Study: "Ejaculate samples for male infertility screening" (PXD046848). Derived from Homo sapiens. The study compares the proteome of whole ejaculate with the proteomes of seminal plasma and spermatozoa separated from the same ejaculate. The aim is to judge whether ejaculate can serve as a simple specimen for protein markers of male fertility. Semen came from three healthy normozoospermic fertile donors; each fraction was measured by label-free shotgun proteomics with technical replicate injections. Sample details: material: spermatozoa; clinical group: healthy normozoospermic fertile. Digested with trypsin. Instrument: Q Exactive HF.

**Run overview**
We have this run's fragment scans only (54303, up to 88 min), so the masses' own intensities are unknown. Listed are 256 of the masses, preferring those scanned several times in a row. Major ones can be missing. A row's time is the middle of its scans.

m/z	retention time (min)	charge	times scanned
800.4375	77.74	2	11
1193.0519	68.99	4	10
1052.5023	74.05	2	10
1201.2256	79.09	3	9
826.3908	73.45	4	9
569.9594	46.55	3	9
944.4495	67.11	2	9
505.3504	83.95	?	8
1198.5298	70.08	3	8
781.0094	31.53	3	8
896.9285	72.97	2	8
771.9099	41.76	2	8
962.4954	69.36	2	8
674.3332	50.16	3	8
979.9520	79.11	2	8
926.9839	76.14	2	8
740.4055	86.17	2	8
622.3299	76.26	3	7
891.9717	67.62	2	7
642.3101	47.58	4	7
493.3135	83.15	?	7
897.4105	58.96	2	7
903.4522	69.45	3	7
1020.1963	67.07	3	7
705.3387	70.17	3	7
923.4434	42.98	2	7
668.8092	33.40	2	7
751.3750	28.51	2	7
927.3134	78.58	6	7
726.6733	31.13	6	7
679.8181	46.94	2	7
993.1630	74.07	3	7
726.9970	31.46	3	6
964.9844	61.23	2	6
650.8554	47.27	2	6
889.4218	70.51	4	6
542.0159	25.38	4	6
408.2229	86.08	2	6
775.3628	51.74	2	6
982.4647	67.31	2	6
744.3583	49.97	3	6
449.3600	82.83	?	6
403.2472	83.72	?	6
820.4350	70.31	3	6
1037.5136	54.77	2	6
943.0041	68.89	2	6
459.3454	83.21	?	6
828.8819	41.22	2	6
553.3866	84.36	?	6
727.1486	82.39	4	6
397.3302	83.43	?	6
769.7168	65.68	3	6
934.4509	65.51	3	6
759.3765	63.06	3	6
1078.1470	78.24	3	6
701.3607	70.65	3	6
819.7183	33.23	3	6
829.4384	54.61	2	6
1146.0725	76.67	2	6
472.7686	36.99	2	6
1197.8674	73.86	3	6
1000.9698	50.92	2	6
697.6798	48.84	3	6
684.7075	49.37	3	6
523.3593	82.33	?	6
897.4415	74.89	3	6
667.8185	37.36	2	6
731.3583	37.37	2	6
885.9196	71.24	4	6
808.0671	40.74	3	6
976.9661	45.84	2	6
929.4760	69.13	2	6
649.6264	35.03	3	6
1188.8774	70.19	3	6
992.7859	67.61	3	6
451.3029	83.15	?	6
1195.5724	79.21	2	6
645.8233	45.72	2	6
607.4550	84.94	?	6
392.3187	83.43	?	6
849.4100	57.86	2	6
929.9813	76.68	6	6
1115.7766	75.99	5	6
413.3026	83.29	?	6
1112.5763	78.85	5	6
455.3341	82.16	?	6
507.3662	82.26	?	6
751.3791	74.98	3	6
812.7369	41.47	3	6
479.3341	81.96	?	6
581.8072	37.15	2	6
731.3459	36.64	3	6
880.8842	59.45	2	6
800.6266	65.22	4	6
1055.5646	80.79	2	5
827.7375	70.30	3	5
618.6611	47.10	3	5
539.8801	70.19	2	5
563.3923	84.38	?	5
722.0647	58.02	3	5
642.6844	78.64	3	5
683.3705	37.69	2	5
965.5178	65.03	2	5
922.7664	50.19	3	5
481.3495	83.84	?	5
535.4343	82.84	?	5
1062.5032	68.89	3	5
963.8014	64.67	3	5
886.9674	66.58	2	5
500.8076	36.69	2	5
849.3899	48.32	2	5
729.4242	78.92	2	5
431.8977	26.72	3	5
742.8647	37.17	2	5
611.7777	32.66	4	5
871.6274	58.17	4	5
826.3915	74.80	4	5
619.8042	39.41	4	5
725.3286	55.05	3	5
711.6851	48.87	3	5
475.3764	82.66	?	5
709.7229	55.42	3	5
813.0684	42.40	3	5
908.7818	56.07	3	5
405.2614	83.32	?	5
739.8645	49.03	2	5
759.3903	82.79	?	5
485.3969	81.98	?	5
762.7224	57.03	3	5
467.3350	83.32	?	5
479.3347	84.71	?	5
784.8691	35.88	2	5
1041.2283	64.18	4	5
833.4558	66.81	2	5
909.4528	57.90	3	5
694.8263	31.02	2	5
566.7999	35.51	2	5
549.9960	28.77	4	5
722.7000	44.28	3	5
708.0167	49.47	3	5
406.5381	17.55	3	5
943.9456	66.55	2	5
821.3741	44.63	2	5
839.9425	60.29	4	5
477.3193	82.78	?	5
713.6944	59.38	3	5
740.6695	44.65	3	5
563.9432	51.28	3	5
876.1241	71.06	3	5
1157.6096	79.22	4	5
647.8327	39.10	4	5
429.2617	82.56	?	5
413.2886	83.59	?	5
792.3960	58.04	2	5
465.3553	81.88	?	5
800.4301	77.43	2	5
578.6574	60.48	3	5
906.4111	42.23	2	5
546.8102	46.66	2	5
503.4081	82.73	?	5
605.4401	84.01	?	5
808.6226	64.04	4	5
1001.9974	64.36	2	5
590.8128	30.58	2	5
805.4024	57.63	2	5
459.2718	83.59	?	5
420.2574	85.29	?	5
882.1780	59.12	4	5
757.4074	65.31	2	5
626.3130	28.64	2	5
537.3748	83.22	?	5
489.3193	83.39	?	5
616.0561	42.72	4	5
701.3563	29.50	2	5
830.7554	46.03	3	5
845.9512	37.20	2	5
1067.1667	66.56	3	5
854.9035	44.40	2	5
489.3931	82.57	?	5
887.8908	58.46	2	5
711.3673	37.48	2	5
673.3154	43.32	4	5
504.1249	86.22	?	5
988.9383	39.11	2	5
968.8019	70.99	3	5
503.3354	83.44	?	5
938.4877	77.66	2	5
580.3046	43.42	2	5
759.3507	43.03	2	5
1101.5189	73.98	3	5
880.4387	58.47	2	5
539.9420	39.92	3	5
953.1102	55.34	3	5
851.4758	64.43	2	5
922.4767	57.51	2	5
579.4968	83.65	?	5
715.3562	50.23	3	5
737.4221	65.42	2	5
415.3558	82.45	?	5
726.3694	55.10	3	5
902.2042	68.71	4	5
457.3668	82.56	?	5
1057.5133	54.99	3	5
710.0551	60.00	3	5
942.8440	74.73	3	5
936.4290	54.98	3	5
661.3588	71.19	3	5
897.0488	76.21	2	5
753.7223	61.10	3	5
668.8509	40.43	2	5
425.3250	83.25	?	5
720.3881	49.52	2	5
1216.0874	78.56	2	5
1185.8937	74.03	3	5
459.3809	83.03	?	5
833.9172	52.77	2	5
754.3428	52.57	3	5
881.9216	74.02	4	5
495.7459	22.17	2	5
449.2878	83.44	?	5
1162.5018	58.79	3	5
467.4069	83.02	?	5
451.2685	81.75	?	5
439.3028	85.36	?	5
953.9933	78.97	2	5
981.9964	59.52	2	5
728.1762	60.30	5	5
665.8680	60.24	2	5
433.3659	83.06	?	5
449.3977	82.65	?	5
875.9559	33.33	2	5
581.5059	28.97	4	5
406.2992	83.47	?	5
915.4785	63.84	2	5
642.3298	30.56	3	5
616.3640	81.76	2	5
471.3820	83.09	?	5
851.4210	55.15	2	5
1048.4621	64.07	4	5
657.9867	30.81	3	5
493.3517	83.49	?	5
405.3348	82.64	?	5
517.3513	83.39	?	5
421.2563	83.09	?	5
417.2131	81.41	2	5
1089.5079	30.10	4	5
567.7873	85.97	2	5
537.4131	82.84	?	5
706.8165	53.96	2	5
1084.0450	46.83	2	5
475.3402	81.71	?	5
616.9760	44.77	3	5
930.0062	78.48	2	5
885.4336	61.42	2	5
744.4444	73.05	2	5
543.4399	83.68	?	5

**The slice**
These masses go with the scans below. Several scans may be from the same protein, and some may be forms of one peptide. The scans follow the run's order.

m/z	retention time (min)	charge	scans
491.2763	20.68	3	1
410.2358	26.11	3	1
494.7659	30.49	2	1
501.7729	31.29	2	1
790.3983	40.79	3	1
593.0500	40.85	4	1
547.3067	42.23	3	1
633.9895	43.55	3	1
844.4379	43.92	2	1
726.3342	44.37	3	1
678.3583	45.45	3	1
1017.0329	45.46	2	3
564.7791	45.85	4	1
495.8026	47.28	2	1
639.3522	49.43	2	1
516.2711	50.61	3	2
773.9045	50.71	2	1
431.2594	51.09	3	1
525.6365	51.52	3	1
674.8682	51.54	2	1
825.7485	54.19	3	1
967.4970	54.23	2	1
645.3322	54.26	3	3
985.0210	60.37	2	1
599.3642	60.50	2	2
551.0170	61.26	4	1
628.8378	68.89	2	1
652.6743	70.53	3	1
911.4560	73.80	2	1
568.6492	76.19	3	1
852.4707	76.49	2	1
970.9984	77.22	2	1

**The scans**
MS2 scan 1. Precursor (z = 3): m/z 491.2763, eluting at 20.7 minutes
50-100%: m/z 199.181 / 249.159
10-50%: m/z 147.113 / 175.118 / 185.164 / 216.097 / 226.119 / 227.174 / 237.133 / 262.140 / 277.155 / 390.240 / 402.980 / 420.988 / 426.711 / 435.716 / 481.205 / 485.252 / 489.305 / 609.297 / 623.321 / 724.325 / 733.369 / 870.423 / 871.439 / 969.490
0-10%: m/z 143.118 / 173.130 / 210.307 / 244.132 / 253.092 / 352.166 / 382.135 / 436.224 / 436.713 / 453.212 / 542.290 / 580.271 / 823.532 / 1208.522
Possible peptides:
1. IIYIVHDEVKDK	0.99
Protein: Proteasome subunit alpha type-3 (PSMA3, P25788)
Fragment ions: 147.113 y1, 199.181 a2, 227.174 b2, 237.133 internal-VH, 244.132 y2-18, 249.159 internal-IY-28, 253.092 internal-HD, 262.140 y2, 277.155 internal-IY, 382.135 internal-HDE, 390.240 b3, 426.711 y7-18(2+), 435.716 y7(2+), 481.205 internal-VHDE, 485.252 y8(2+), 489.305 y4, 623.321 y10(2+), 733.369 y6, 870.423 y7, 969.490 y8

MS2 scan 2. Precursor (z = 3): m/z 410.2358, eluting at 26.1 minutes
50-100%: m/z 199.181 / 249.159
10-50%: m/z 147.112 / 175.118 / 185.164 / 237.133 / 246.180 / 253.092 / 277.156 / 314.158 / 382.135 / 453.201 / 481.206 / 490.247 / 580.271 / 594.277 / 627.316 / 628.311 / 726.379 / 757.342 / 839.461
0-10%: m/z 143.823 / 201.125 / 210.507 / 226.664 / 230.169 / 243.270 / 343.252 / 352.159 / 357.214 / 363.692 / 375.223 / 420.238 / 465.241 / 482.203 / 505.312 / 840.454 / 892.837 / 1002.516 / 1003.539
Compared with scan 1, this peptide measures about 243.12 Da lighter. The peaks in common include scan 1's y1. Moved by the same mass, divided by the ion's charge: that scan's y4 to 246.180 (y2 here), y6 to 490.247 (y4 here), y7 to 627.316 (y5 here), y7(2+) to 314.158 (y5(2+) here), y8 to 726.379 (y6 here).
Possible peptides:
1. IIYIVHDEVK	0.99
Protein: Proteasome subunit alpha type-3 (PSMA3, P25788)
Fragment ions: 147.112 y1, 199.181 a2, 246.180 y2, 314.158 y5(2+), 352.159 internal-VHD, 357.214 y3-18, 363.692 y6(2+), 375.223 y3, 382.135 internal-HDE, 420.238 y7(2+), 465.241 internal-IVHD, 481.206 internal-VHDE, 490.247 y4, 627.316 y5, 726.379 y6, 839.461 y7, 1002.516 y8

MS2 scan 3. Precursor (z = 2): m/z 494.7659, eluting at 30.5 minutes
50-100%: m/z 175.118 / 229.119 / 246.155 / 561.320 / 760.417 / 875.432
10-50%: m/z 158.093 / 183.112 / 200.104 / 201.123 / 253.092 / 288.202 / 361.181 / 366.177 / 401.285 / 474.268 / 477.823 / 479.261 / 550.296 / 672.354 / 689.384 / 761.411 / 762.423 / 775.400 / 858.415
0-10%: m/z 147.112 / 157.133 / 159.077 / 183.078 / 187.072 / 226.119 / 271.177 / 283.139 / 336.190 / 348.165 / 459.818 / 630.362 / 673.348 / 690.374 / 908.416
Possible peptides:
1. LDAQC(+57.02)LLR	0.99
Protein: Mitochondria-eating protein (SPATA18, Q8TC71)
Fragment ions: 158.093 y1-17, 159.077 internal-DA-28, 175.118 y1, 187.072 internal-DA, 200.104 internal-AQ, 201.123 a2, 229.119 b2, 271.177 y2-17, 288.202 y2, 401.285 y3, 561.320 y4, 672.354 y5-17, 689.384 y5, 760.417 y6, 858.415 y7-17, 875.432 y7
Further peaks fit a co-eluting peptide: DHLLAEGDGVLDAR/3 at m/z 494.25, with 246.155 y2, 253.092 b2, 361.181 y3, 366.177 b3, 474.268 y4, 479.261 b4, 550.296 b5, 908.416 b9

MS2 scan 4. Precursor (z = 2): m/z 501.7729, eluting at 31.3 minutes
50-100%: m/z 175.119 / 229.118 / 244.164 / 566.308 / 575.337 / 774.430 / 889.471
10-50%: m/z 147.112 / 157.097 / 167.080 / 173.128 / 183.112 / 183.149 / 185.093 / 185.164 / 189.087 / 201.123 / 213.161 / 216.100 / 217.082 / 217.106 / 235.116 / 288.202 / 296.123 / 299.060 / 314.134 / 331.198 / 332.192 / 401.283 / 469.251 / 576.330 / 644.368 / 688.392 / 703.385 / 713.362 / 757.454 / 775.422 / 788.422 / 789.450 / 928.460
Compared with scan 3, the neutral mass is about 14.01 Da heavier. The peaks in common include that scan's b2, y1, y2 and y3. Moved by the same mass: that scan's y4 to 575.337, y5 to 703.385, y6 to 774.430.
Possible peptides:
1. LDAQC(+71.04)LLR	0.90
Protein: Mitochondria-eating protein (SPATA18, Q8TC71)
Fragment ions: 175.119 y1, 201.123 a2, 229.118 b2, 288.202 y2, 401.283 y3, 575.337 y4, 703.385 y5, 774.430 y6, 889.471 y7

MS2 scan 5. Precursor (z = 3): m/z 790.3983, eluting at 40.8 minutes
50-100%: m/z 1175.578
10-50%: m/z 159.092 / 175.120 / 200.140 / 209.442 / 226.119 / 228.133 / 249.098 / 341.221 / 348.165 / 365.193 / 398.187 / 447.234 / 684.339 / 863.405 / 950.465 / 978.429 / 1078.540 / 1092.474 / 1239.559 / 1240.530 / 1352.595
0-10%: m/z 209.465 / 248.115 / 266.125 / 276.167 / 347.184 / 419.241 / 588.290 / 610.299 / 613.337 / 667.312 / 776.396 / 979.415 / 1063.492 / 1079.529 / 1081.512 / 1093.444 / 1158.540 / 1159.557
Possible peptides:
1. QHVVYGPWNLPQSSYSHLTR	0.99
Protein: Extracellular matrix protein 1 (ECM1, Q16610)
Fragment ions: 159.092 immonium W, 175.120 y1, 200.140 internal-NL-28, 226.119 internal-PQ, 228.133 internal-NL, 248.115 b2-18, 249.098 b2-17, 266.125 b2, 276.167 y2, 347.184 b3-18, 348.165 b3-17, 365.193 b3, 447.234 b4-17, 588.290 y10(2+), 610.299 b5-17, 613.337 y5, 667.312 b6-17, 684.339 b6, 776.396 y6, 863.405 y15-17(2+), 950.465 y8, 1063.492 b9-18, 1078.540 y9, 1081.512 b9, 1158.540 y10-17, 1175.578 y10

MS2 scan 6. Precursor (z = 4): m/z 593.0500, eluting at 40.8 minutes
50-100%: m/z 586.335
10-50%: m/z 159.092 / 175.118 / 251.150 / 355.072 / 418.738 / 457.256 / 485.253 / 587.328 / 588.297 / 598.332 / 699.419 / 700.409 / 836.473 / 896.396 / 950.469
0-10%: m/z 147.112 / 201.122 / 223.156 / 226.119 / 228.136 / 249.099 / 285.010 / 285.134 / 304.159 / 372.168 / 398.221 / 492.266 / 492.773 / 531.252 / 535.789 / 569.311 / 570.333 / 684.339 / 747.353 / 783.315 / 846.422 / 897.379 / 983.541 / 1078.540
The same neutral mass as scan 5, at another charge and at about the same time. Shared peaks include that scan's b6, y1, y8, y9 and y10(2+).
Possible peptides:
1. QHVVYGPWNLPQSSYSHLTR	0.90
Protein: Extracellular matrix protein 1 (ECM1, Q16610)
Fragment ions: 159.092 immonium W, 175.118 y1, 249.099 b2-17, 531.252 y9-17(2+), 588.297 y10(2+), 684.339 b6, 846.422 y7-17, 950.469 y8, 1078.540 y9

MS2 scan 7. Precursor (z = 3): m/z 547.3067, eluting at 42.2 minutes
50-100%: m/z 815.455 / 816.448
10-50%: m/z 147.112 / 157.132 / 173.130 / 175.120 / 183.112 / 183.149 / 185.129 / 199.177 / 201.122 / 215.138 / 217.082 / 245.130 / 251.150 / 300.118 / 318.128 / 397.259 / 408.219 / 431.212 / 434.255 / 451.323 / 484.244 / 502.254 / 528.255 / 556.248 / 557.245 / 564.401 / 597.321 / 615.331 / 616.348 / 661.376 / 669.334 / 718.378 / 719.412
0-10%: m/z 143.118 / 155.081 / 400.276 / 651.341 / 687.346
Possible peptides:
1. IALTDTPIPGTYHLK	0.99
Protein: Protein STPG4 (STPG4, Q8N801)
Fragment ions: 147.112 y1, 155.081 internal-PG, 157.132 a2, 185.129 b2, 215.138 internal-LT, 217.082 internal-TD, 251.150 internal-HL, 300.118 internal-TDT-18, 318.128 internal-TDT, 397.259 y3, 408.219 y7(2+), 431.212 internal-LTDT, 556.248 internal-PGTYH, 597.321 b6-18, 615.331 b6, 661.376 y5, 669.334 internal-PGTYHL, 718.378 y6, 815.455 y7

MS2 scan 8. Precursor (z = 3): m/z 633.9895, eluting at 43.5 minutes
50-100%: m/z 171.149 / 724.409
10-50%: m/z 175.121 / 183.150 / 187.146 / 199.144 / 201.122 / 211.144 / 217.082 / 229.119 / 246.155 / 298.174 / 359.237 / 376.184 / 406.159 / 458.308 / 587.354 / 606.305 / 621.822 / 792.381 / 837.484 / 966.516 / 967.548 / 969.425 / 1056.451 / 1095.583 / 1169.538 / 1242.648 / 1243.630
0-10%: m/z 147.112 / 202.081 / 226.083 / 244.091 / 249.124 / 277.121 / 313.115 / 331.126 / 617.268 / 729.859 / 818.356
Possible peptides:
1. VVENSEFEEIHEVIAR	0.99
Protein: Coiled-coil domain-containing protein 42 (CCDC42, Q96M95)
Fragment ions: 171.149 a2, 175.121 y1, 199.144 b2, 201.122 internal-VE-28, 202.081 internal-NS, 217.082 internal-SE, 226.083 internal-EN-18, 229.119 internal-VE, 244.091 internal-EN, 246.155 y2, 249.124 internal-EF-28, 277.121 internal-EF, 313.115 internal-ENS-18, 331.126 internal-ENS, 359.237 y3, 406.159 internal-EFE, 458.308 y4, 587.354 y5, 621.822 y10(2+), 724.409 y6, 729.859 y12(2+), 837.484 y7, 1095.583 y9, 1242.648 y10

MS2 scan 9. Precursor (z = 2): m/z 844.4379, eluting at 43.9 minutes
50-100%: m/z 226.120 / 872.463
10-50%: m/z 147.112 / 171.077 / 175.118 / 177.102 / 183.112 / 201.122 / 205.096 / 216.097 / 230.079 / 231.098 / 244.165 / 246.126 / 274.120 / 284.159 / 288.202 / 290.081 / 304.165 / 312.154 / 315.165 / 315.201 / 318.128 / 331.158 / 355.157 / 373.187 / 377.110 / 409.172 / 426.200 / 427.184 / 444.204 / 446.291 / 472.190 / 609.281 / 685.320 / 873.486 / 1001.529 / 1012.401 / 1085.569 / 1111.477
Possible peptides:
1. IC(+57.02)ESLNVPVDDSLVK	0.90
Protein: EF-hand domain-containing protein 1 (EFHC1, Q5JVL4)
Fragment ions: 147.112 y1, 246.126 a2, 274.120 b2, 312.154 internal-PVD, 315.165 internal-SLN, 377.110 internal-C(+57.02)ES, 444.204 internal-ESLN, 446.291 y4, 472.190 b4-18, 872.463 y8, 1085.569 y10

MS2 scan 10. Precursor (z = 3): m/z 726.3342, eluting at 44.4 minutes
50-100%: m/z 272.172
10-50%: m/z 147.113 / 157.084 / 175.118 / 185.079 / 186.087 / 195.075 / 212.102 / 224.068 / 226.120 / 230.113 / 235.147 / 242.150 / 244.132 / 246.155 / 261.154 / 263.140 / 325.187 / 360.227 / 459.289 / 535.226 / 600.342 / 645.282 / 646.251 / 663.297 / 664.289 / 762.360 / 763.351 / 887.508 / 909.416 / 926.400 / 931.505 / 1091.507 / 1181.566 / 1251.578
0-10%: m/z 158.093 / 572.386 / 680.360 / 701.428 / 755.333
Possible peptides: no peptide assigned

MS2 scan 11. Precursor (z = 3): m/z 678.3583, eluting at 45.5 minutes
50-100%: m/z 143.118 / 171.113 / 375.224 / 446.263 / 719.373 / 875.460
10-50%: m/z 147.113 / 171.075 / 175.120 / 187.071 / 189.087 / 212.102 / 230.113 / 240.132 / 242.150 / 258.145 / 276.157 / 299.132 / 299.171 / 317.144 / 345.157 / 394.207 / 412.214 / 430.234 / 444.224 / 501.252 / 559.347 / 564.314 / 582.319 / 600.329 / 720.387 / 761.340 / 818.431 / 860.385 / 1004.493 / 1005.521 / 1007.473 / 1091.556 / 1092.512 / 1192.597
Possible peptides:
1. LGSTAIGIQTSEGVC(+57.02)LAVEK	0.99
Protein: Proteasome subunit alpha type-5 (PSMA5, P28066)
Fragment ions: 143.118 a2, 147.113 y1, 171.075 internal-ST-18, 171.113 b2, 187.071 internal-EG, 189.087 internal-ST, 212.102 internal-QT-18, 230.113 internal-QT, 240.132 b3-18, 242.150 internal-IQ, 258.145 b3, 276.157 y2, 299.171 internal-GIQ, 317.144 internal-QTS, 345.157 internal-C(+57.02)LA, 375.224 y3, 412.214 b5-18, 430.234 b5, 446.263 y4, 559.347 y5, 582.319 b7-18, 600.329 b7, 719.373 y6, 818.431 y7, 875.460 y8, 1004.493 y9, 1091.556 y10, 1192.597 y11

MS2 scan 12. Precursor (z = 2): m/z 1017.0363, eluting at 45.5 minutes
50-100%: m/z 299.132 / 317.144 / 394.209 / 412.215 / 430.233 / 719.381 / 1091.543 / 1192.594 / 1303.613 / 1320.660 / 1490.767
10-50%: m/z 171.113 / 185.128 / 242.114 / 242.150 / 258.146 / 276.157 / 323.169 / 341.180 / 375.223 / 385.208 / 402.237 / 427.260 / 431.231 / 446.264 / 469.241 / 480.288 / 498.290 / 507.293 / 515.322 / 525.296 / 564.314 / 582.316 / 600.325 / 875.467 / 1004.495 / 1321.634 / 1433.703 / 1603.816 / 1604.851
Same neutral mass as scan 11, at another charge and at about the same time. The peaks in common include that scan's y2, y3, y4, y6, y8, y9, y10 and y11.
Possible peptides:
1. LGSTAIGIQTSEGVC(+57.02)LAVEK	0.99
Protein: Proteasome subunit alpha type-5 (PSMA5, P28066)
Fragment ions: 171.113 b2, 185.128 internal-AI, 242.150 internal-IQ, 258.146 b3, 276.157 y2, 341.180 b4-18, 375.223 y3, 402.237 a5, 412.215 b5-18, 430.233 b5, 446.264 y4, 525.296 b6-18, 582.316 b7-18, 600.325 b7, 719.381 y6, 875.467 y8, 1004.495 y9, 1091.543 y10, 1192.594 y11, 1303.613 y12-17, 1320.660 y12, 1490.767 y14, 1603.816 y15

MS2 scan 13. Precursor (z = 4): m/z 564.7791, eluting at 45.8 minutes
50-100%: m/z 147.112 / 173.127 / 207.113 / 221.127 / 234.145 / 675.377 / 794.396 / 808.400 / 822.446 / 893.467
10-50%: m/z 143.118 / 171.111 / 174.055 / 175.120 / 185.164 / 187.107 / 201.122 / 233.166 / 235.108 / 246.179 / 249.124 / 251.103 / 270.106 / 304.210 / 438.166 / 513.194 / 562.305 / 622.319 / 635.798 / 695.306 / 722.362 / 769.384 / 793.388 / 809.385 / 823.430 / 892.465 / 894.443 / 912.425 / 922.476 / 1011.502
Possible peptides:
1. RYELLFYPGDGSVEMHDVK picked at isotope +1	0.75
Protein: Nucleoside diphosphate kinase homolog 7 (NME7, Q9Y5B8), if the peptide is right
Fragment ions: 147.112 y1, 246.179 y2, 562.305 b4, 635.798 y12(2+), 675.377 b5, 822.446 b6

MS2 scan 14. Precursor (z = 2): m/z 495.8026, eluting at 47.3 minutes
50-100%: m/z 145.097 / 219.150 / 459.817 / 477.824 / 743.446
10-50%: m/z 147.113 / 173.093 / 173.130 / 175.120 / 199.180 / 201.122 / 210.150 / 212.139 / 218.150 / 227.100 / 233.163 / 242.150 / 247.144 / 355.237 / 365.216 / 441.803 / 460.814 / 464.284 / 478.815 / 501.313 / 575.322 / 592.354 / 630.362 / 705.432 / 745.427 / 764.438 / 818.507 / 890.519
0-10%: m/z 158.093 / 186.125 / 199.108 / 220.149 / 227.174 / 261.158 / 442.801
Possible peptides:
1. TALLQVFAK	0.99
Protein: Rho-related GTP-binding protein RhoN (RND2, P52198)
Fragment ions: 145.097 a2, 147.113 y1, 173.093 b2, 201.122 y2-17, 218.150 y2, 355.237 internal-LLQ, 365.216 y3, 464.284 y4, 575.322 y5-17, 592.354 y5, 705.432 y6, 818.507 y7

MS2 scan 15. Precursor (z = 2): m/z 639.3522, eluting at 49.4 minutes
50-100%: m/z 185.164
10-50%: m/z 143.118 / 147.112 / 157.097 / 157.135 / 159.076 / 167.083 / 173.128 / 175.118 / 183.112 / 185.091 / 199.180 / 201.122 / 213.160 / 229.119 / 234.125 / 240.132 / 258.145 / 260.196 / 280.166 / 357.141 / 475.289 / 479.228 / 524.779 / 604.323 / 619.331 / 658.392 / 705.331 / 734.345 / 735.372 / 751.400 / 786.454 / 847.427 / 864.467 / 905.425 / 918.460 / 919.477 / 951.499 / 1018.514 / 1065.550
Possible peptides:
1. VIFALDETELK	0.99
Protein: EF-hand calcium-binding domain-containing protein 5 (EFCAB5, A4FU69)
Fragment ions: 147.112 y1, 185.164 a2, 213.160 b2, 260.196 y2, 619.331 y5, 734.345 y6, 847.427 y7, 918.460 y8, 1018.514 b9, 1065.550 y9

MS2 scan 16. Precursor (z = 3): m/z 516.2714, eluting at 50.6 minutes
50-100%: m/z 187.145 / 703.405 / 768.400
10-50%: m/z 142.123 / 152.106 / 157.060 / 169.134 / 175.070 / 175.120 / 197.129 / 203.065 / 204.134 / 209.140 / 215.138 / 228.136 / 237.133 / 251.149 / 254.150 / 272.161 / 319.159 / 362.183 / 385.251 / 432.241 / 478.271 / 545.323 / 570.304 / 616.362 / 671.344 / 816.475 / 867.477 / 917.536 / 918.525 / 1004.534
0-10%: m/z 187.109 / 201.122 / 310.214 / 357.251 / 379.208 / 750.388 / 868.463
Possible peptides:
1. SDVQIHVPTFTFR	0.99
Protein: Interferon-inducible double-stranded RNA-dependent protein kinase activator A (PRKRA, O75569)
Fragment ions: 175.070 a2, 175.120 y1, 203.065 b2, 379.208 internal-QIH, 570.304 y4, 671.344 y5, 750.388 y6-18, 768.400 y6, 867.477 y7, 1004.534 y8

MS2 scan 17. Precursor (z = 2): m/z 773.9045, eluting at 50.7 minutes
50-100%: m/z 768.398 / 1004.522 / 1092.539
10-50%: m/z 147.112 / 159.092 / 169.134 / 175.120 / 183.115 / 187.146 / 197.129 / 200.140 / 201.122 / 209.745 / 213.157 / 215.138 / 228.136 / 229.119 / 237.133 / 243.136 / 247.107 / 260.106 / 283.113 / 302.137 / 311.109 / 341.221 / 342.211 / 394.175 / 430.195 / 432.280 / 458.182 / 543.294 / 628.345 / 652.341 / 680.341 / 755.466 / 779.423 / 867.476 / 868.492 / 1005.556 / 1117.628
The same neutral mass as scan 16, in a different charge state and at about the same time. Shared peaks include that scan's y1, y6, y7 and y8.
Possible peptides:
1. SDVQIHVPTFTFR	0.99
Protein: Interferon-inducible double-stranded RNA-dependent protein kinase activator A (PRKRA, O75569)
Fragment ions: 175.120 y1, 302.137 b3, 341.221 internal-VQI, 430.195 b4, 652.341 a6, 680.341 b6, 768.398 y6, 867.476 y7, 1004.522 y8, 1117.628 y9

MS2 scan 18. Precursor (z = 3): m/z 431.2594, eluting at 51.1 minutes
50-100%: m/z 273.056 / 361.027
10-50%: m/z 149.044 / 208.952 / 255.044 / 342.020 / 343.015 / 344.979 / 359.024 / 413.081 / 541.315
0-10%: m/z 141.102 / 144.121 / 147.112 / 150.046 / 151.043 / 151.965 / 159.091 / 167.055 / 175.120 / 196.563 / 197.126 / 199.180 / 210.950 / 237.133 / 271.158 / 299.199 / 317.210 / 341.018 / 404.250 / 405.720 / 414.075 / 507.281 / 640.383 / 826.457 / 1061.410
Possible peptides: no confident match

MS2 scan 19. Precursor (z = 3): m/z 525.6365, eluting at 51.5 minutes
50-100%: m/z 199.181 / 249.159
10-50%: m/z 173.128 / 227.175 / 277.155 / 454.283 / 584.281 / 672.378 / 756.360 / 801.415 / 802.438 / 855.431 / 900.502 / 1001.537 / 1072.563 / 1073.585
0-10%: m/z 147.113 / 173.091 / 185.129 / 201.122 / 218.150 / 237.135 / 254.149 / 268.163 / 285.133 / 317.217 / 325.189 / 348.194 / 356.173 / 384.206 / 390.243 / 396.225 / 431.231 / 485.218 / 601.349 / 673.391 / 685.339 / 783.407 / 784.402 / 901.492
Possible peptides:
1. IIYIATVEAFHVAK	0.99
Protein: Mitochondria-eating protein (SPATA18, Q8TC71)
Fragment ions: 147.113 y1, 173.091 internal-AT, 185.129 internal-IA, 199.181 a2, 201.122 y2-17, 218.150 y2, 227.175 b2, 237.135 internal-HV, 249.159 internal-IY-28, 277.155 internal-IY, 285.133 internal-FH, 317.217 y3, 348.194 internal-YIA, 356.173 internal-AFH, 390.243 b3, 454.283 y4, 601.349 y5, 672.378 y6, 783.407 y7-18, 784.402 y7-17, 801.415 y7, 900.502 y8, 1001.537 y9, 1072.563 y10

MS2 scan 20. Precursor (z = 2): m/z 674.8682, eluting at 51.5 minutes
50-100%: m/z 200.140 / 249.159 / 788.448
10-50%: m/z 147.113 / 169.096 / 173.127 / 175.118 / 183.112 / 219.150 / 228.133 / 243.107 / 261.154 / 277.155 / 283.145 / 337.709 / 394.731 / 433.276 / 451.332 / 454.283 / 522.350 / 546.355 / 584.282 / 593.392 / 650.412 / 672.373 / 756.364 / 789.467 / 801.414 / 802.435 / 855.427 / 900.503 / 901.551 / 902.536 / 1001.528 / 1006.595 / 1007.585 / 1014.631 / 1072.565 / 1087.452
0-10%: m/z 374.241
Compared with scan 19, this peptide measures about 226.17 Da lighter. Shared peaks include scan 19's y1, y4, y6, y7, y8, y9 and y10.
Possible peptides:
1. YIATVEAFHVAK	0.99
Protein: Mitochondria-eating protein (SPATA18, Q8TC71)
Fragment ions: 147.113 y1, 249.159 a2, 277.155 b2, 454.283 y4, 672.373 y6, 801.414 y7, 900.503 y8, 1001.528 y9, 1072.565 y10

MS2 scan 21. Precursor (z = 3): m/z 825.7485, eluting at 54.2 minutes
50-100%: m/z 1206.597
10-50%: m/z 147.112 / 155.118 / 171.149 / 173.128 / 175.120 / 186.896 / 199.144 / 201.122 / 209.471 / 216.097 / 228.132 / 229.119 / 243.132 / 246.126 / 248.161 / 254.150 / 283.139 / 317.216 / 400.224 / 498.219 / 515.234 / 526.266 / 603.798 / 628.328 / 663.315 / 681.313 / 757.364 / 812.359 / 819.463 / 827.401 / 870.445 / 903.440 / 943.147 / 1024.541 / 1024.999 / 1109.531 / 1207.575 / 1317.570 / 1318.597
Possible peptides:
1. LNATN(+0.98)IELATVQPGQNFHMFTK	0.45
2. LN(+0.98)ATNIELATVQPGQNFHMFTK	0.35
The doubt is over which residue is modified.
Protein: Proteasome subunit alpha type-5 (PSMA5, P28066)
Fragment ions (first sequence): 147.112 y1, 228.132 b2, 248.161 y2, 283.139 internal-QPG, 400.224 b4, 498.219 b5-17, 526.266 y4, 603.798 y10(2+), 628.328 b6, 681.313 internal-PGQNFH, 757.364 b7, 870.445 b8, 1024.541 b10-18, 1109.531 y9

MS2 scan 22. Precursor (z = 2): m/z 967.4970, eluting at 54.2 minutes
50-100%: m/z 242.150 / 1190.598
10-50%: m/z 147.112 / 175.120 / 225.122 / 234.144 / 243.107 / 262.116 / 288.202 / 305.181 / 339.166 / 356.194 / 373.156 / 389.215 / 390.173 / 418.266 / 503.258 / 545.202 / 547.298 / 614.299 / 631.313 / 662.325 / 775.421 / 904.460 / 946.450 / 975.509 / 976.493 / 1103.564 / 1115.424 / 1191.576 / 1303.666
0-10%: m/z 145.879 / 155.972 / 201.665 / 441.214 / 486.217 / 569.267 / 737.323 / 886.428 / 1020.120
Possible peptides:
1. LQFNQLSQAELDELASK	0.99
Protein: EF-hand domain-containing protein 1 (EFHC1, Q5JVL4)
Fragment ions: 147.112 y1, 225.122 b2-17, 234.144 y2, 242.150 b2, 243.107 internal-NQ, 262.116 internal-FN, 305.181 y3, 356.194 internal-NQL, 389.215 b3, 390.173 internal-QFN, 418.266 y4, 503.258 b4, 547.298 y5, 614.299 b5-17, 631.313 b5, 662.325 y6, 775.421 y7, 904.460 y8, 975.509 y9, 1103.564 y10, 1190.598 y11, 1303.666 y12

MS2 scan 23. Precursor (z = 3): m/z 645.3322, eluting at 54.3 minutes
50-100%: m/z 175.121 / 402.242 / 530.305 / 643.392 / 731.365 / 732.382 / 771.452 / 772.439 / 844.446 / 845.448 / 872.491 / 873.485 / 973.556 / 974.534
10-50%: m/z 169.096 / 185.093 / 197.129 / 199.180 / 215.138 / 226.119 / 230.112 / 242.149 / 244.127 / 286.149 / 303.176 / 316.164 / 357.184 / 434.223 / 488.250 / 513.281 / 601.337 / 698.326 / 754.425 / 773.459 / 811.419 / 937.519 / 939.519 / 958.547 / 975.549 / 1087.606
Possible peptides:
1. LQFNQLSQAELDELASK	0.60
Protein: EF-hand domain-containing protein 1 (EFHC1, Q5JVL4), if the peptide is right
Fragment ions: 242.149 b2, 488.250 y9(2+)

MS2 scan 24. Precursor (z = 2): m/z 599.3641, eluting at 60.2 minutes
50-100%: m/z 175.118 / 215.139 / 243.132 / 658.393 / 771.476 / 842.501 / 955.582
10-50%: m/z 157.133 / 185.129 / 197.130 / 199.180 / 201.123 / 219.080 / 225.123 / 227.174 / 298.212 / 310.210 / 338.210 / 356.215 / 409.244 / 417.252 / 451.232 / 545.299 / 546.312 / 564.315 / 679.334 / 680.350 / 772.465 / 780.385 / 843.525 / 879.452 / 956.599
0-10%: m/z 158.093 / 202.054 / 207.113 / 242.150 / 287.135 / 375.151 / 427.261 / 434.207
Possible peptides:
1. ELLALIQLER	0.99
Protein: Extracellular matrix protein 1 (ECM1, Q16610)
Fragment ions: 157.133 internal-LA-28, 158.093 y1-17, 175.118 y1, 185.129 internal-LA, 199.180 internal-LL-28, 215.139 a2, 225.123 b2-18, 227.174 internal-LL, 242.150 internal-IQ, 243.132 b2, 287.135 y2-17, 298.212 internal-LLA, 338.210 b3-18, 356.215 b3, 409.244 b4-18, 417.252 y3, 427.261 b4, 545.299 y4, 658.393 y5, 771.476 y6, 842.501 y7, 955.582 y8
Further peaks fit a co-eluting peptide: AM(+15.99)SIM(+15.99)NSFVTDIFER/3 at m/z 598.28, with 219.080 b2, 564.315 y4, 679.334 y5, 780.385 y6, 879.452 y7

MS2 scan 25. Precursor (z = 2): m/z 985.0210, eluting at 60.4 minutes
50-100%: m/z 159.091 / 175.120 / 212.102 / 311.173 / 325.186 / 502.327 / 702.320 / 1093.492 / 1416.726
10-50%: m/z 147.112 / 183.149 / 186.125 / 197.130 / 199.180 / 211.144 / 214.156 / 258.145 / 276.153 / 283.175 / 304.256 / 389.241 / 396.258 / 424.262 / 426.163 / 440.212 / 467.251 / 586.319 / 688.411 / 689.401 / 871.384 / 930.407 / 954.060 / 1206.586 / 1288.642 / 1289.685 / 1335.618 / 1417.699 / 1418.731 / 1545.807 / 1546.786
Possible peptides:
1. LPNVEGASESPSIWLLEK	0.99
Protein: Coiled-coil domain-containing protein 42 (CCDC42, Q96M95)
Fragment ions: 147.112 y1, 159.091 immonium W, 183.149 a2, 211.144 b2, 258.145 y2-18, 276.153 y2, 311.173 internal-PNV, 325.186 b3, 389.241 y3, 396.258 a4, 424.262 b4, 440.212 internal-PNVE, 502.327 y4, 688.411 y5, 1416.726 y13, 1545.807 y14
Further peaks fit a co-eluting peptide: QLC(+57.02)SFEIYEVPWEDR/2 at m/z 985.95, with 175.120 y1, 702.320 y5, 1093.492 y8, 1206.586 y9, 1335.618 y10

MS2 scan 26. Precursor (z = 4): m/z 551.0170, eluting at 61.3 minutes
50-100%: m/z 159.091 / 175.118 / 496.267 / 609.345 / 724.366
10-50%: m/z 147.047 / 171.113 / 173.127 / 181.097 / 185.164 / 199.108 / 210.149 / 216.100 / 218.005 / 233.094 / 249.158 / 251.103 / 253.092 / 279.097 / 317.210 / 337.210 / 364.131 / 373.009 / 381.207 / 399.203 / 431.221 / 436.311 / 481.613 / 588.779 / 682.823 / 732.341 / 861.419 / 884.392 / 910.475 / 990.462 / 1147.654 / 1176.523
Possible peptides:
1. YDFPTLVSTWEHDLPSHR picked at isotope +1	0.99
Protein: Interferon-inducible GTPase 5 (IRGC, Q6NXR0)
Fragment ions: 159.091 immonium W, 171.113 internal-PT-28, 175.118 y1, 181.097 internal-PT-18, 199.108 internal-PT, 251.103 a2, 253.092 internal-HD, 279.097 b2, 381.207 y3-18, 399.203 y3, 431.221 y7(2+), 496.267 y4, 588.779 y9(2+), 609.345 y5, 682.823 y11(2+), 724.366 y6, 732.341 y12(2+), 861.419 y7, 990.462 y8

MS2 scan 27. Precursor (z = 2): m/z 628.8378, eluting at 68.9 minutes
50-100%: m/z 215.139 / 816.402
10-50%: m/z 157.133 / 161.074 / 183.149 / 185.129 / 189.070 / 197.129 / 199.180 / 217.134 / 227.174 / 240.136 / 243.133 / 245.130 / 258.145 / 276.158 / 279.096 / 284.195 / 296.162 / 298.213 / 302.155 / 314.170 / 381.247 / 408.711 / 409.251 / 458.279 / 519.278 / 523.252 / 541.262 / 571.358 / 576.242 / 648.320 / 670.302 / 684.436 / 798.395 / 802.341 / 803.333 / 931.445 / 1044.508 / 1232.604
Possible peptides:
1. YDFFLLVSPR	0.90
Protein: Interferon-inducible GTPase 5 (IRGC, Q6NXR0)
Fragment ions: 279.096 b2, 458.279 y4, 571.358 y5, 684.436 y6

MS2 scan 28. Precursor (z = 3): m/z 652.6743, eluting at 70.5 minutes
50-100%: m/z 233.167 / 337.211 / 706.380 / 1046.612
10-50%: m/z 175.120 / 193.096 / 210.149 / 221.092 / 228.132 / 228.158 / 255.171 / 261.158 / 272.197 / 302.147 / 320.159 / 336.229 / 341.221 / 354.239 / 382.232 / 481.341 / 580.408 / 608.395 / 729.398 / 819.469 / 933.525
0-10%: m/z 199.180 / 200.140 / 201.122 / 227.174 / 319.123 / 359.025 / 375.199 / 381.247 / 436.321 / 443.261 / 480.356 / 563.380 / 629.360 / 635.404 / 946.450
Possible peptides: no peptide assigned

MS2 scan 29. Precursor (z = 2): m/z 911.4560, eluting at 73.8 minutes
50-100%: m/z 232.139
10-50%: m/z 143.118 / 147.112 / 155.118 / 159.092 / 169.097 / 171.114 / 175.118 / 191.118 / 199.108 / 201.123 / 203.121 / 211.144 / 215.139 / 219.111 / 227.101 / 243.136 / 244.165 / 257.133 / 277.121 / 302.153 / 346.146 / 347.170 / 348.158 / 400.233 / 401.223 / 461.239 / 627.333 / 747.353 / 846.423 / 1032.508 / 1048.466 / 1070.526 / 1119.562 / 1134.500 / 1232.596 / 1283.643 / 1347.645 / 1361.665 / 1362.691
Possible peptides:
1. AFELELSWVGELTN(+0.98)GR	0.99
Protein: Proteasome subunit alpha type-3 (PSMA3, P25788)
Fragment ions: 159.092 immonium W, 175.118 y1, 191.118 a2, 201.123 internal-LS, 215.139 internal-LT, 219.111 b2, 232.139 y2, 347.170 y3, 348.158 b3, 461.239 b4, 747.353 y7, 846.423 y8, 1032.508 y9, 1119.562 y10, 1361.665 y12

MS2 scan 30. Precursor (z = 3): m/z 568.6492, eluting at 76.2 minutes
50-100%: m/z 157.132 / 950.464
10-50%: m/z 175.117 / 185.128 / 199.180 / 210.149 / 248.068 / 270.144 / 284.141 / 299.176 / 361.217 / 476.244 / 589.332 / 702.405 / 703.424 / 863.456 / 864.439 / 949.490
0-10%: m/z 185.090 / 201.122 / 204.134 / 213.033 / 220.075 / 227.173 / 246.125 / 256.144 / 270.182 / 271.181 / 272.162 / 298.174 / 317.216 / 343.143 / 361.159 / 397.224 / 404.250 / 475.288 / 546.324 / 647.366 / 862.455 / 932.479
Possible peptides:
1. LLPWLEASFTAASLGK	0.90
Protein: Mitochondria-eating protein (SPATA18, Q8TC71)
Fragment ions: 199.180 a2, 204.134 y2, 227.173 b2, 317.216 y3, 404.250 y4, 475.288 y5, 546.324 y6, 647.366 y7, 863.456 y9-18, 864.439 y9-17

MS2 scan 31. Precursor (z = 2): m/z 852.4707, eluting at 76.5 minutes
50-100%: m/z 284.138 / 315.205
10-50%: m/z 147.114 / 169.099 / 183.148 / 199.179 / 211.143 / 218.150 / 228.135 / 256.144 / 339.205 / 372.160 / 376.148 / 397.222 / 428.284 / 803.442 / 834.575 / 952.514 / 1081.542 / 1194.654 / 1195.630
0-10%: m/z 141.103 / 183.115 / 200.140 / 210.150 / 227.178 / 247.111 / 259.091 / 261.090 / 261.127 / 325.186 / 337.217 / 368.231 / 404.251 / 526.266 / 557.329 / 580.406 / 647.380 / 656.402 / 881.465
The same neutral mass as scan 30, at another charge and at about the same time. The peaks in common include that scan's b2, y4 and y7.
Possible peptides:
1. LLPWLEASFTAASLGK	0.99
Protein: Mitochondria-eating protein (SPATA18, Q8TC71)
Fragment ions: 147.114 y1, 199.179 a2, 227.178 b2, 404.251 y4, 647.380 y7, 881.465 y9, 952.514 y10, 1081.542 y11, 1194.654 y12
Further peaks fit a co-eluting peptide: INPLQM(+15.99)EEEEFMEIM(+15.99)VEIPAK/3 at m/z 851.40, with 218.150 y2, 228.135 b2, 315.205 y3, 325.186 b3, 557.329 y5, 656.402 y6, 803.442 y7

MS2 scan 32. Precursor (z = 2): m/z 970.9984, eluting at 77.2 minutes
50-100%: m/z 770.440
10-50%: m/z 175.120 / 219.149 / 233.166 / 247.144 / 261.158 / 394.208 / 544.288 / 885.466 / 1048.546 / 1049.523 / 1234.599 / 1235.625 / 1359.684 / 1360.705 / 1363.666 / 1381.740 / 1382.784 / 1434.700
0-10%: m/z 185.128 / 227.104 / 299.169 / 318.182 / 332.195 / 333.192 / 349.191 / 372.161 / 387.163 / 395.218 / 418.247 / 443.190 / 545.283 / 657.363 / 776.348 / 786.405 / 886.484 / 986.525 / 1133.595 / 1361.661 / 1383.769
Possible peptides:
1. FVFIAEWYDPNASLLR	0.99
Protein: Nucleoside diphosphate kinase homolog 7 (NME7, Q9Y5B8)
Fragment ions: 175.120 y1, 185.128 internal-IA, 219.149 a2, 233.166 internal-FI-28, 247.144 b2, 261.158 internal-FI, 332.195 internal-FIA, 394.208 b3, 770.440 y7, 885.466 y8, 1048.546 y9, 1234.599 y10, 1363.666 y11, 1434.700 y12
Further peaks fit a co-eluting peptide: EIM(+15.99)ASEVFTSFQYPEFSIELPNTGR/3 at m/z 970.12, with 657.363 y6, 776.348 b7, 786.405 y7, 986.525 y9, 1133.595 y10, 1359.684 y12

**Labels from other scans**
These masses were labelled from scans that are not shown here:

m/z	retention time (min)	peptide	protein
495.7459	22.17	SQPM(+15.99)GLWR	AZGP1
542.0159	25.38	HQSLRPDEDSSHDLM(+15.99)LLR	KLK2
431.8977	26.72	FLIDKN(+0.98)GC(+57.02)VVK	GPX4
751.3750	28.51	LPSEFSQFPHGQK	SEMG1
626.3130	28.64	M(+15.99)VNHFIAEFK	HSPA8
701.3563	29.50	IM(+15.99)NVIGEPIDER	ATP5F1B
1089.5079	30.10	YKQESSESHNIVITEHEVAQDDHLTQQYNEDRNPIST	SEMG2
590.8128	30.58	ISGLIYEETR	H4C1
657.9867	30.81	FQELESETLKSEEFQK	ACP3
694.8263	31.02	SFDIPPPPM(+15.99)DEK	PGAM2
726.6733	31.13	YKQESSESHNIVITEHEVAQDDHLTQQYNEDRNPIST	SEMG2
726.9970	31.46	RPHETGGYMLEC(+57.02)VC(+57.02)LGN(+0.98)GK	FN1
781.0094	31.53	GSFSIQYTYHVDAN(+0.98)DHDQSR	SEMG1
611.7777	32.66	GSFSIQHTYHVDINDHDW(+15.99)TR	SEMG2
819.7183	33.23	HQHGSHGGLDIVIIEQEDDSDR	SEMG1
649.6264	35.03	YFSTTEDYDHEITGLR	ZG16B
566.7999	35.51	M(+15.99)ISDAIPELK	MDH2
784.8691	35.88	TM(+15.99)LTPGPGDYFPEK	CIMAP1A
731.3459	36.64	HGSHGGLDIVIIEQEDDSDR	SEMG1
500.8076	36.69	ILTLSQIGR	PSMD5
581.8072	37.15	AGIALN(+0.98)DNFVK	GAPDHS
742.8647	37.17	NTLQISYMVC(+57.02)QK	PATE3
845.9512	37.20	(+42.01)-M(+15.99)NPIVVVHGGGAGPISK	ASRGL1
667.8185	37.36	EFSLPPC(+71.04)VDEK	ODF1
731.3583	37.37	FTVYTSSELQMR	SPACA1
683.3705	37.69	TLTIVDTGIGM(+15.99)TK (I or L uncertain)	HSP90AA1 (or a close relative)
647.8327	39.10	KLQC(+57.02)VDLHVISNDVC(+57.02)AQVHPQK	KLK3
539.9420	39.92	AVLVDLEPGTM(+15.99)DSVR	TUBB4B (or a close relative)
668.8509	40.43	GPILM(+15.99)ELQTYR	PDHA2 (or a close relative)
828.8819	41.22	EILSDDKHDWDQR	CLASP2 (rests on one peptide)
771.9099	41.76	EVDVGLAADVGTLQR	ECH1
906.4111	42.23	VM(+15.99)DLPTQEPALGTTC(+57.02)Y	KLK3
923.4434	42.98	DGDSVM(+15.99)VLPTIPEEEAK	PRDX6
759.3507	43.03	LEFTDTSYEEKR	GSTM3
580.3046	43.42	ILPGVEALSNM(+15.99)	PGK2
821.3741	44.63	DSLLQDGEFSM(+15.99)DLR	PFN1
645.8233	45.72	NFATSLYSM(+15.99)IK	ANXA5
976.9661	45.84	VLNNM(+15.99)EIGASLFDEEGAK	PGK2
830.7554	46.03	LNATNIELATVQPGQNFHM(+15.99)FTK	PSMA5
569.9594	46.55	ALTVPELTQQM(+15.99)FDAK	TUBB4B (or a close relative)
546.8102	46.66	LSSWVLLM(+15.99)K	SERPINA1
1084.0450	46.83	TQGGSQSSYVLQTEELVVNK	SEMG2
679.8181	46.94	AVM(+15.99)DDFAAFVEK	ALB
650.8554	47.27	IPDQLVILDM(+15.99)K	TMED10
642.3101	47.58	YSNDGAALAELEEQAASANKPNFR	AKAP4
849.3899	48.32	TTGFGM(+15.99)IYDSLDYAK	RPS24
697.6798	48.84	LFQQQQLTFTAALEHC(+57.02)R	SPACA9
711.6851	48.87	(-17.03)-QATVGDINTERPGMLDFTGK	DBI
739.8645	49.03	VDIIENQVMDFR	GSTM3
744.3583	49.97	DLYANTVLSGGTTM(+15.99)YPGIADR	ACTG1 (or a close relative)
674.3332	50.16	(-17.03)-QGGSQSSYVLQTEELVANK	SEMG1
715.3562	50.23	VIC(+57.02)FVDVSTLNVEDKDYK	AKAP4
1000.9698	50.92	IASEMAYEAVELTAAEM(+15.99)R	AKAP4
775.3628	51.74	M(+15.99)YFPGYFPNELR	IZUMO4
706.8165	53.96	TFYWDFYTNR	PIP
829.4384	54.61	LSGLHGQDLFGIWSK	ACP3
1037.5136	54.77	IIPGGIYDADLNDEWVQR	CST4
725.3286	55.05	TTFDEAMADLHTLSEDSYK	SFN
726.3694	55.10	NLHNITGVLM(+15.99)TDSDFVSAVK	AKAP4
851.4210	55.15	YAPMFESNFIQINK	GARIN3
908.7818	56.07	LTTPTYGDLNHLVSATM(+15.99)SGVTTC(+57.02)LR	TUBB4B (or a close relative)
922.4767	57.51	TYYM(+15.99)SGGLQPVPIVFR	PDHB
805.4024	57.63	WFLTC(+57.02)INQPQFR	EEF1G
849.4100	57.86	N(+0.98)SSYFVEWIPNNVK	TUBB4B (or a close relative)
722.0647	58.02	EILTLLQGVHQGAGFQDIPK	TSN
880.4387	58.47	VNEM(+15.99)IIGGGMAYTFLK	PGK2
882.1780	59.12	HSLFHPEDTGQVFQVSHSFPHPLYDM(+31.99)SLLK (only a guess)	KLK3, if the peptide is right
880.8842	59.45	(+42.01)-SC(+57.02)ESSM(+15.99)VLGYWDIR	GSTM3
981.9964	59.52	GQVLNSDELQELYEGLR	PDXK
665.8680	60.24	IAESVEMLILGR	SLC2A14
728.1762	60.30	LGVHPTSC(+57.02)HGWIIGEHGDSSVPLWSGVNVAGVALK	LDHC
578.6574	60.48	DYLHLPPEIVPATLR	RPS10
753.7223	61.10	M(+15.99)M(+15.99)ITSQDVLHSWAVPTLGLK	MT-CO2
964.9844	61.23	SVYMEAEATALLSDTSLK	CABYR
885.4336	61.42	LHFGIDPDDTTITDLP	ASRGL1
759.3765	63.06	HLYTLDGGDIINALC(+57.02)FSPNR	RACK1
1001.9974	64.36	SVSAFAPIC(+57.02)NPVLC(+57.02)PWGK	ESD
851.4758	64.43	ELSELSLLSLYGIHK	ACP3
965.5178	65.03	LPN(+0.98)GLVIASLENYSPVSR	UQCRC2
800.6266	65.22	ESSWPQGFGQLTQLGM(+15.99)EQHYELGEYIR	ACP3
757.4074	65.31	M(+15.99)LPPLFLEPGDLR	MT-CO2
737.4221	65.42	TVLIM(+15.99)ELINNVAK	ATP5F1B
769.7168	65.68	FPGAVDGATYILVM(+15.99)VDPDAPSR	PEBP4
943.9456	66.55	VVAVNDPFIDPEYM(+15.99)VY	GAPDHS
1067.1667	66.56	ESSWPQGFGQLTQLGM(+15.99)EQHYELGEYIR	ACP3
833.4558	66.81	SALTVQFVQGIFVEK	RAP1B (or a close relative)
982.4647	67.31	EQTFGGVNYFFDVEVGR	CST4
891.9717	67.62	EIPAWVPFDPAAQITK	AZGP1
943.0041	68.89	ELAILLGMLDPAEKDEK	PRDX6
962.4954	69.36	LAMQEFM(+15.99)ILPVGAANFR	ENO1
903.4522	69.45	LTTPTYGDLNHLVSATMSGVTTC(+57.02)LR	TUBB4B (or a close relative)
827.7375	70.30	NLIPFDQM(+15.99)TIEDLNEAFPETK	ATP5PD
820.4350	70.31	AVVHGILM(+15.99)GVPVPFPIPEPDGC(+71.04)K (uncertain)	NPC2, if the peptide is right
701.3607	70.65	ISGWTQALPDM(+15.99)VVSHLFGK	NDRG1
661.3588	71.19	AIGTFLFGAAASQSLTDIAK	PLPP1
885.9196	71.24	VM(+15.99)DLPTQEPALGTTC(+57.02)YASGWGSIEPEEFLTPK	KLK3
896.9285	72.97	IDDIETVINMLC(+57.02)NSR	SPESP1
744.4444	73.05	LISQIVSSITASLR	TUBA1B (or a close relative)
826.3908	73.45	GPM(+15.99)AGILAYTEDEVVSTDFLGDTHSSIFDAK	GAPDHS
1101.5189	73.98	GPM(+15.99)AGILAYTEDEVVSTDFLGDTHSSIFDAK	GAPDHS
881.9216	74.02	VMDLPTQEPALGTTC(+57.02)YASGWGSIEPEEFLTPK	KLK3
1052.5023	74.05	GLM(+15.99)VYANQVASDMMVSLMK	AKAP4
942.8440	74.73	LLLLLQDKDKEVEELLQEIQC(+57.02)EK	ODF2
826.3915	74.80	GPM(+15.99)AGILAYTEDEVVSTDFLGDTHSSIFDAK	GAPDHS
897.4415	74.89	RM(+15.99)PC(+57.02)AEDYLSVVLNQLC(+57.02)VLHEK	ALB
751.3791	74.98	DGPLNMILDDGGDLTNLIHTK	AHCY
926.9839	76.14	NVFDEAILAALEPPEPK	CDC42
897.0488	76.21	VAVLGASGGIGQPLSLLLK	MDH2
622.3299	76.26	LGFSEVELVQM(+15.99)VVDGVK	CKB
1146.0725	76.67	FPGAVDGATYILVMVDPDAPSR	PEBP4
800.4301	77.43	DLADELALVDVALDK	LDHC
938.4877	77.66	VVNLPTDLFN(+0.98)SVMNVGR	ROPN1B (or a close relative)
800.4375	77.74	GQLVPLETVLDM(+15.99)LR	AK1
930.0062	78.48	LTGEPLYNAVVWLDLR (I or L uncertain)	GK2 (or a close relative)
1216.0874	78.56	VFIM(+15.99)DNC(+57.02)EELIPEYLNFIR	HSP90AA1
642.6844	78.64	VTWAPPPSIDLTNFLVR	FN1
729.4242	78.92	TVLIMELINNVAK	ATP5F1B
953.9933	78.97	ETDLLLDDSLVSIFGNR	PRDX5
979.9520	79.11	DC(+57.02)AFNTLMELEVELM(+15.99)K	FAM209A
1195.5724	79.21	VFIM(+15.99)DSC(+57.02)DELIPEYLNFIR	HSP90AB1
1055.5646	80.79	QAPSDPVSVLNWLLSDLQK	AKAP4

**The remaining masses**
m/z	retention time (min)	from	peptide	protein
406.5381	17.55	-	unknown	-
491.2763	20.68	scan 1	IIYIVHDEVKDK	PSMA3
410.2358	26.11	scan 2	IIYIVHDEVK	PSMA3
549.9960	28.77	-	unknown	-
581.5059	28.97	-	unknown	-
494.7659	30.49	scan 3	LDAQC(+57.02)LLR	SPATA18
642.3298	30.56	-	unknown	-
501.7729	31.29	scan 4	LDAQC(+71.04)LLR	SPATA18
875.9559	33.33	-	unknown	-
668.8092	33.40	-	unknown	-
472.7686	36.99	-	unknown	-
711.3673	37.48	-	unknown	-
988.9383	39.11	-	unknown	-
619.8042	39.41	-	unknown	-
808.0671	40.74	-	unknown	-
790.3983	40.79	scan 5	QHVVYGPWNLPQSSYSHLTR	ECM1
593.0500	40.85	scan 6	QHVVYGPWNLPQSSYSHLTR	ECM1
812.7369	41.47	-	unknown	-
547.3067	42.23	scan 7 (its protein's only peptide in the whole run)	IALTDTPIPGTYHLK	STPG4 (rests on one peptide)
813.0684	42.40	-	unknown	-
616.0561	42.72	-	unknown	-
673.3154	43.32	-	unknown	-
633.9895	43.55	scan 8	VVENSEFEEIHEVIAR	CCDC42
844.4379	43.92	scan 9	IC(+57.02)ESLNVPVDDSLVK	EFHC1
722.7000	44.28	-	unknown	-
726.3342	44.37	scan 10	unknown	-
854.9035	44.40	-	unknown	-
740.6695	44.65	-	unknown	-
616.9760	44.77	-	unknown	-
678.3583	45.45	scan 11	LGSTAIGIQTSEGVC(+57.02)LAVEK	PSMA5
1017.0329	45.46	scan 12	LGSTAIGIQTSEGVC(+57.02)LAVEK	PSMA5
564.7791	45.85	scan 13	RYELLFYPGDGSVEMHDVK picked at isotope +1 (uncertain)	NME7, if the peptide is right
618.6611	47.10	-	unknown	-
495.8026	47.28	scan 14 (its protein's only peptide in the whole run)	TALLQVFAK	RND2 (rests on one peptide)
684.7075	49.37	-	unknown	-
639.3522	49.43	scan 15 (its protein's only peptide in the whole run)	VIFALDETELK	EFCAB5 (rests on one peptide)
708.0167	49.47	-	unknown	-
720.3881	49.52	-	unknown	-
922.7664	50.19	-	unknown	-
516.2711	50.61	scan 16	SDVQIHVPTFTFR	PRKRA
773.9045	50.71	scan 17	SDVQIHVPTFTFR	PRKRA
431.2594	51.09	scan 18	unknown	-
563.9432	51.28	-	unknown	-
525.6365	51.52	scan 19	IIYIATVEAFHVAK	SPATA18
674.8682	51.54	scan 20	YIATVEAFHVAK	SPATA18
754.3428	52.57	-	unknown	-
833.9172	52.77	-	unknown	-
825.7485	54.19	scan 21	LNATN(+0.98)IELATVQPGQNFHMFTK (site uncertain)	PSMA5
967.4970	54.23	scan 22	LQFNQLSQAELDELASK	EFHC1
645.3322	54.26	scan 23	LQFNQLSQAELDELASK (uncertain)	EFHC1, if the peptide is right
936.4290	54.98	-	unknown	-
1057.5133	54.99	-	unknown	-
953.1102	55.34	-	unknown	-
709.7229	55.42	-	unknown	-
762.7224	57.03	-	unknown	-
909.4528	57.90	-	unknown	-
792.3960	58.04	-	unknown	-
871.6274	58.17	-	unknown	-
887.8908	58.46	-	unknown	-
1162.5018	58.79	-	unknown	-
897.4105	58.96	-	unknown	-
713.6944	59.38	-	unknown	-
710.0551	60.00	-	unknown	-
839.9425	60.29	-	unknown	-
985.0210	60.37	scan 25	LPNVEGASESPSIWLLEK	CCDC42
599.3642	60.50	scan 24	ELLALIQLER	ECM1
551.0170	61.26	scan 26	YDFPTLVSTWEHDLPSHR picked at isotope +1	IRGC
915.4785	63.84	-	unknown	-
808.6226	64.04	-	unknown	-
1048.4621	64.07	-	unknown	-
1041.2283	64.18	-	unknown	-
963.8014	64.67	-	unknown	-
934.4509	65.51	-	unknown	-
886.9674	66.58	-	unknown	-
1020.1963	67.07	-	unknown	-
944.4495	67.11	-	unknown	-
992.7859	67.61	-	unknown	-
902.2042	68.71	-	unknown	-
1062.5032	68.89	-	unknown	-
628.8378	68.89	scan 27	YDFFLLVSPR	IRGC
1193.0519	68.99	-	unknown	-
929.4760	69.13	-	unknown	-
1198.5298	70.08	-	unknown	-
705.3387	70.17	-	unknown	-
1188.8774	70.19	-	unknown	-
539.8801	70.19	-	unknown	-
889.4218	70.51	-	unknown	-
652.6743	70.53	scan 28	unknown	-
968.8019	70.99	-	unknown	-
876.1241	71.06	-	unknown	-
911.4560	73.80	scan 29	AFELELSWVGELTN(+0.98)GR	PSMA3
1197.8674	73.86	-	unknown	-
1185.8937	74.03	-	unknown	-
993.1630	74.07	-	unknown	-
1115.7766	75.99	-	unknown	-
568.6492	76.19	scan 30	LLPWLEASFTAASLGK	SPATA18
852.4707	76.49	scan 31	LLPWLEASFTAASLGK	SPATA18
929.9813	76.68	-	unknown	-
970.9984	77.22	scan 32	FVFIAEWYDPNASLLR	NME7
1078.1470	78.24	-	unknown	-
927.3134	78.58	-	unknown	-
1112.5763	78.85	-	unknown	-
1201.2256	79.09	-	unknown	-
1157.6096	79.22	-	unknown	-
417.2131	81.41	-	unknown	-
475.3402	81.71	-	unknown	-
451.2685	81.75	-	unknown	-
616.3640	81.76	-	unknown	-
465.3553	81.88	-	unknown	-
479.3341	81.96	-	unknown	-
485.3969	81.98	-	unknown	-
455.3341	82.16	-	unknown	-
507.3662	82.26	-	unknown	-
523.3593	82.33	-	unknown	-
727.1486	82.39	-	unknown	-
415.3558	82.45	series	likely a PEG-type polymer or detergent, one of a series 44.026 Da apart in neutral mass	-
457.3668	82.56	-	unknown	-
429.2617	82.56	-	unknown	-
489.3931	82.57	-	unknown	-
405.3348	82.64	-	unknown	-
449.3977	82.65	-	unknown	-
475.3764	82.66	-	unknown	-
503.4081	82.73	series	likely a PEG-type polymer or detergent, one of a series 44.026 Da apart in neutral mass	-
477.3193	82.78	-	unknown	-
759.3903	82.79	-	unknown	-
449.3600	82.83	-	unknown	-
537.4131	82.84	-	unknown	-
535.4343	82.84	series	likely a PEG-type polymer or detergent, one of a series 44.026 Da apart in neutral mass	-
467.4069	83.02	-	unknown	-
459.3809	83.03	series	likely a PEG-type polymer or detergent, one of a series 44.026 Da apart in neutral mass	-
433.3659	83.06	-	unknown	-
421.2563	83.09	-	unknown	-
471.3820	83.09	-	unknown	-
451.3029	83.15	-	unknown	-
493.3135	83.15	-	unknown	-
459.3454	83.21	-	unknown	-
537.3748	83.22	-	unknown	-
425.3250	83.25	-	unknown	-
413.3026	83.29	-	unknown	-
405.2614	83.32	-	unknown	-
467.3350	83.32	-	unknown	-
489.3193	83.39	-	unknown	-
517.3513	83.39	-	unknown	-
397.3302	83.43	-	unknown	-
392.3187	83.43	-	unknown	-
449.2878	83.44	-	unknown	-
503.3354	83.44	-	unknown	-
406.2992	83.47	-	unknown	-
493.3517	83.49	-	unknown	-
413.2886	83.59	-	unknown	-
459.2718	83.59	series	likely a PEG-type polymer or detergent, one of a series 44.026 Da apart in neutral mass	-
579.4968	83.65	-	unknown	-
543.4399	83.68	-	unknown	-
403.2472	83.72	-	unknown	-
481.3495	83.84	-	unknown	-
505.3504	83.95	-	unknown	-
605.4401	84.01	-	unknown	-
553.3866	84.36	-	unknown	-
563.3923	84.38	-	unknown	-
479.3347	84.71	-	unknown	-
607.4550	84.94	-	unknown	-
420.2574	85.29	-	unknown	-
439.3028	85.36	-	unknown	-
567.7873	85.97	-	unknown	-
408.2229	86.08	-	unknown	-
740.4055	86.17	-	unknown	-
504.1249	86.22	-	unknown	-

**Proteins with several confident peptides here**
- Scans 1, 2 and 29: 3 peptides of Proteasome subunit alpha type-3 (PSMA3, P25788). These scans cover residues 197-224 of its 255 residues.
- Scans 3, 4, 19, 20, 30 and 31: 4 peptides of Mitochondria-eating protein (SPATA18, Q8TC71). These scans cover residues 78-93, 315-322 and 334-347 of its 538 residues.
- Scans 5, 6 and 24: 2 peptides of Extracellular matrix protein 1 (ECM1, Q16610). These scans cover residues 186-205 and 334-343 of its 540 residues.
- Scans 8 and 25: 2 peptides of Coiled-coil domain-containing protein 42 (CCDC42, Q96M95). These scans cover residues 30-47 and 159-174 of its 316 residues.
- Scans 9 and 22: 2 peptides of EF-hand domain-containing protein 1 (EFHC1, Q5JVL4). These scans cover residues 52-68 and 602-616 of its 640 residues. Scan 23 may belong here too.
- Scans 11, 12 and 21: 2 peptides of Proteasome subunit alpha type-5 (PSMA5, P28066). These scans cover residues 33-52 and 210-231 of its 241 residues.
- Scans 26 and 27: 2 peptides of Interferon-inducible GTPase 5 (IRGC, Q6NXR0). These scans cover residues 134-143 and 223-240 of its 463 residues.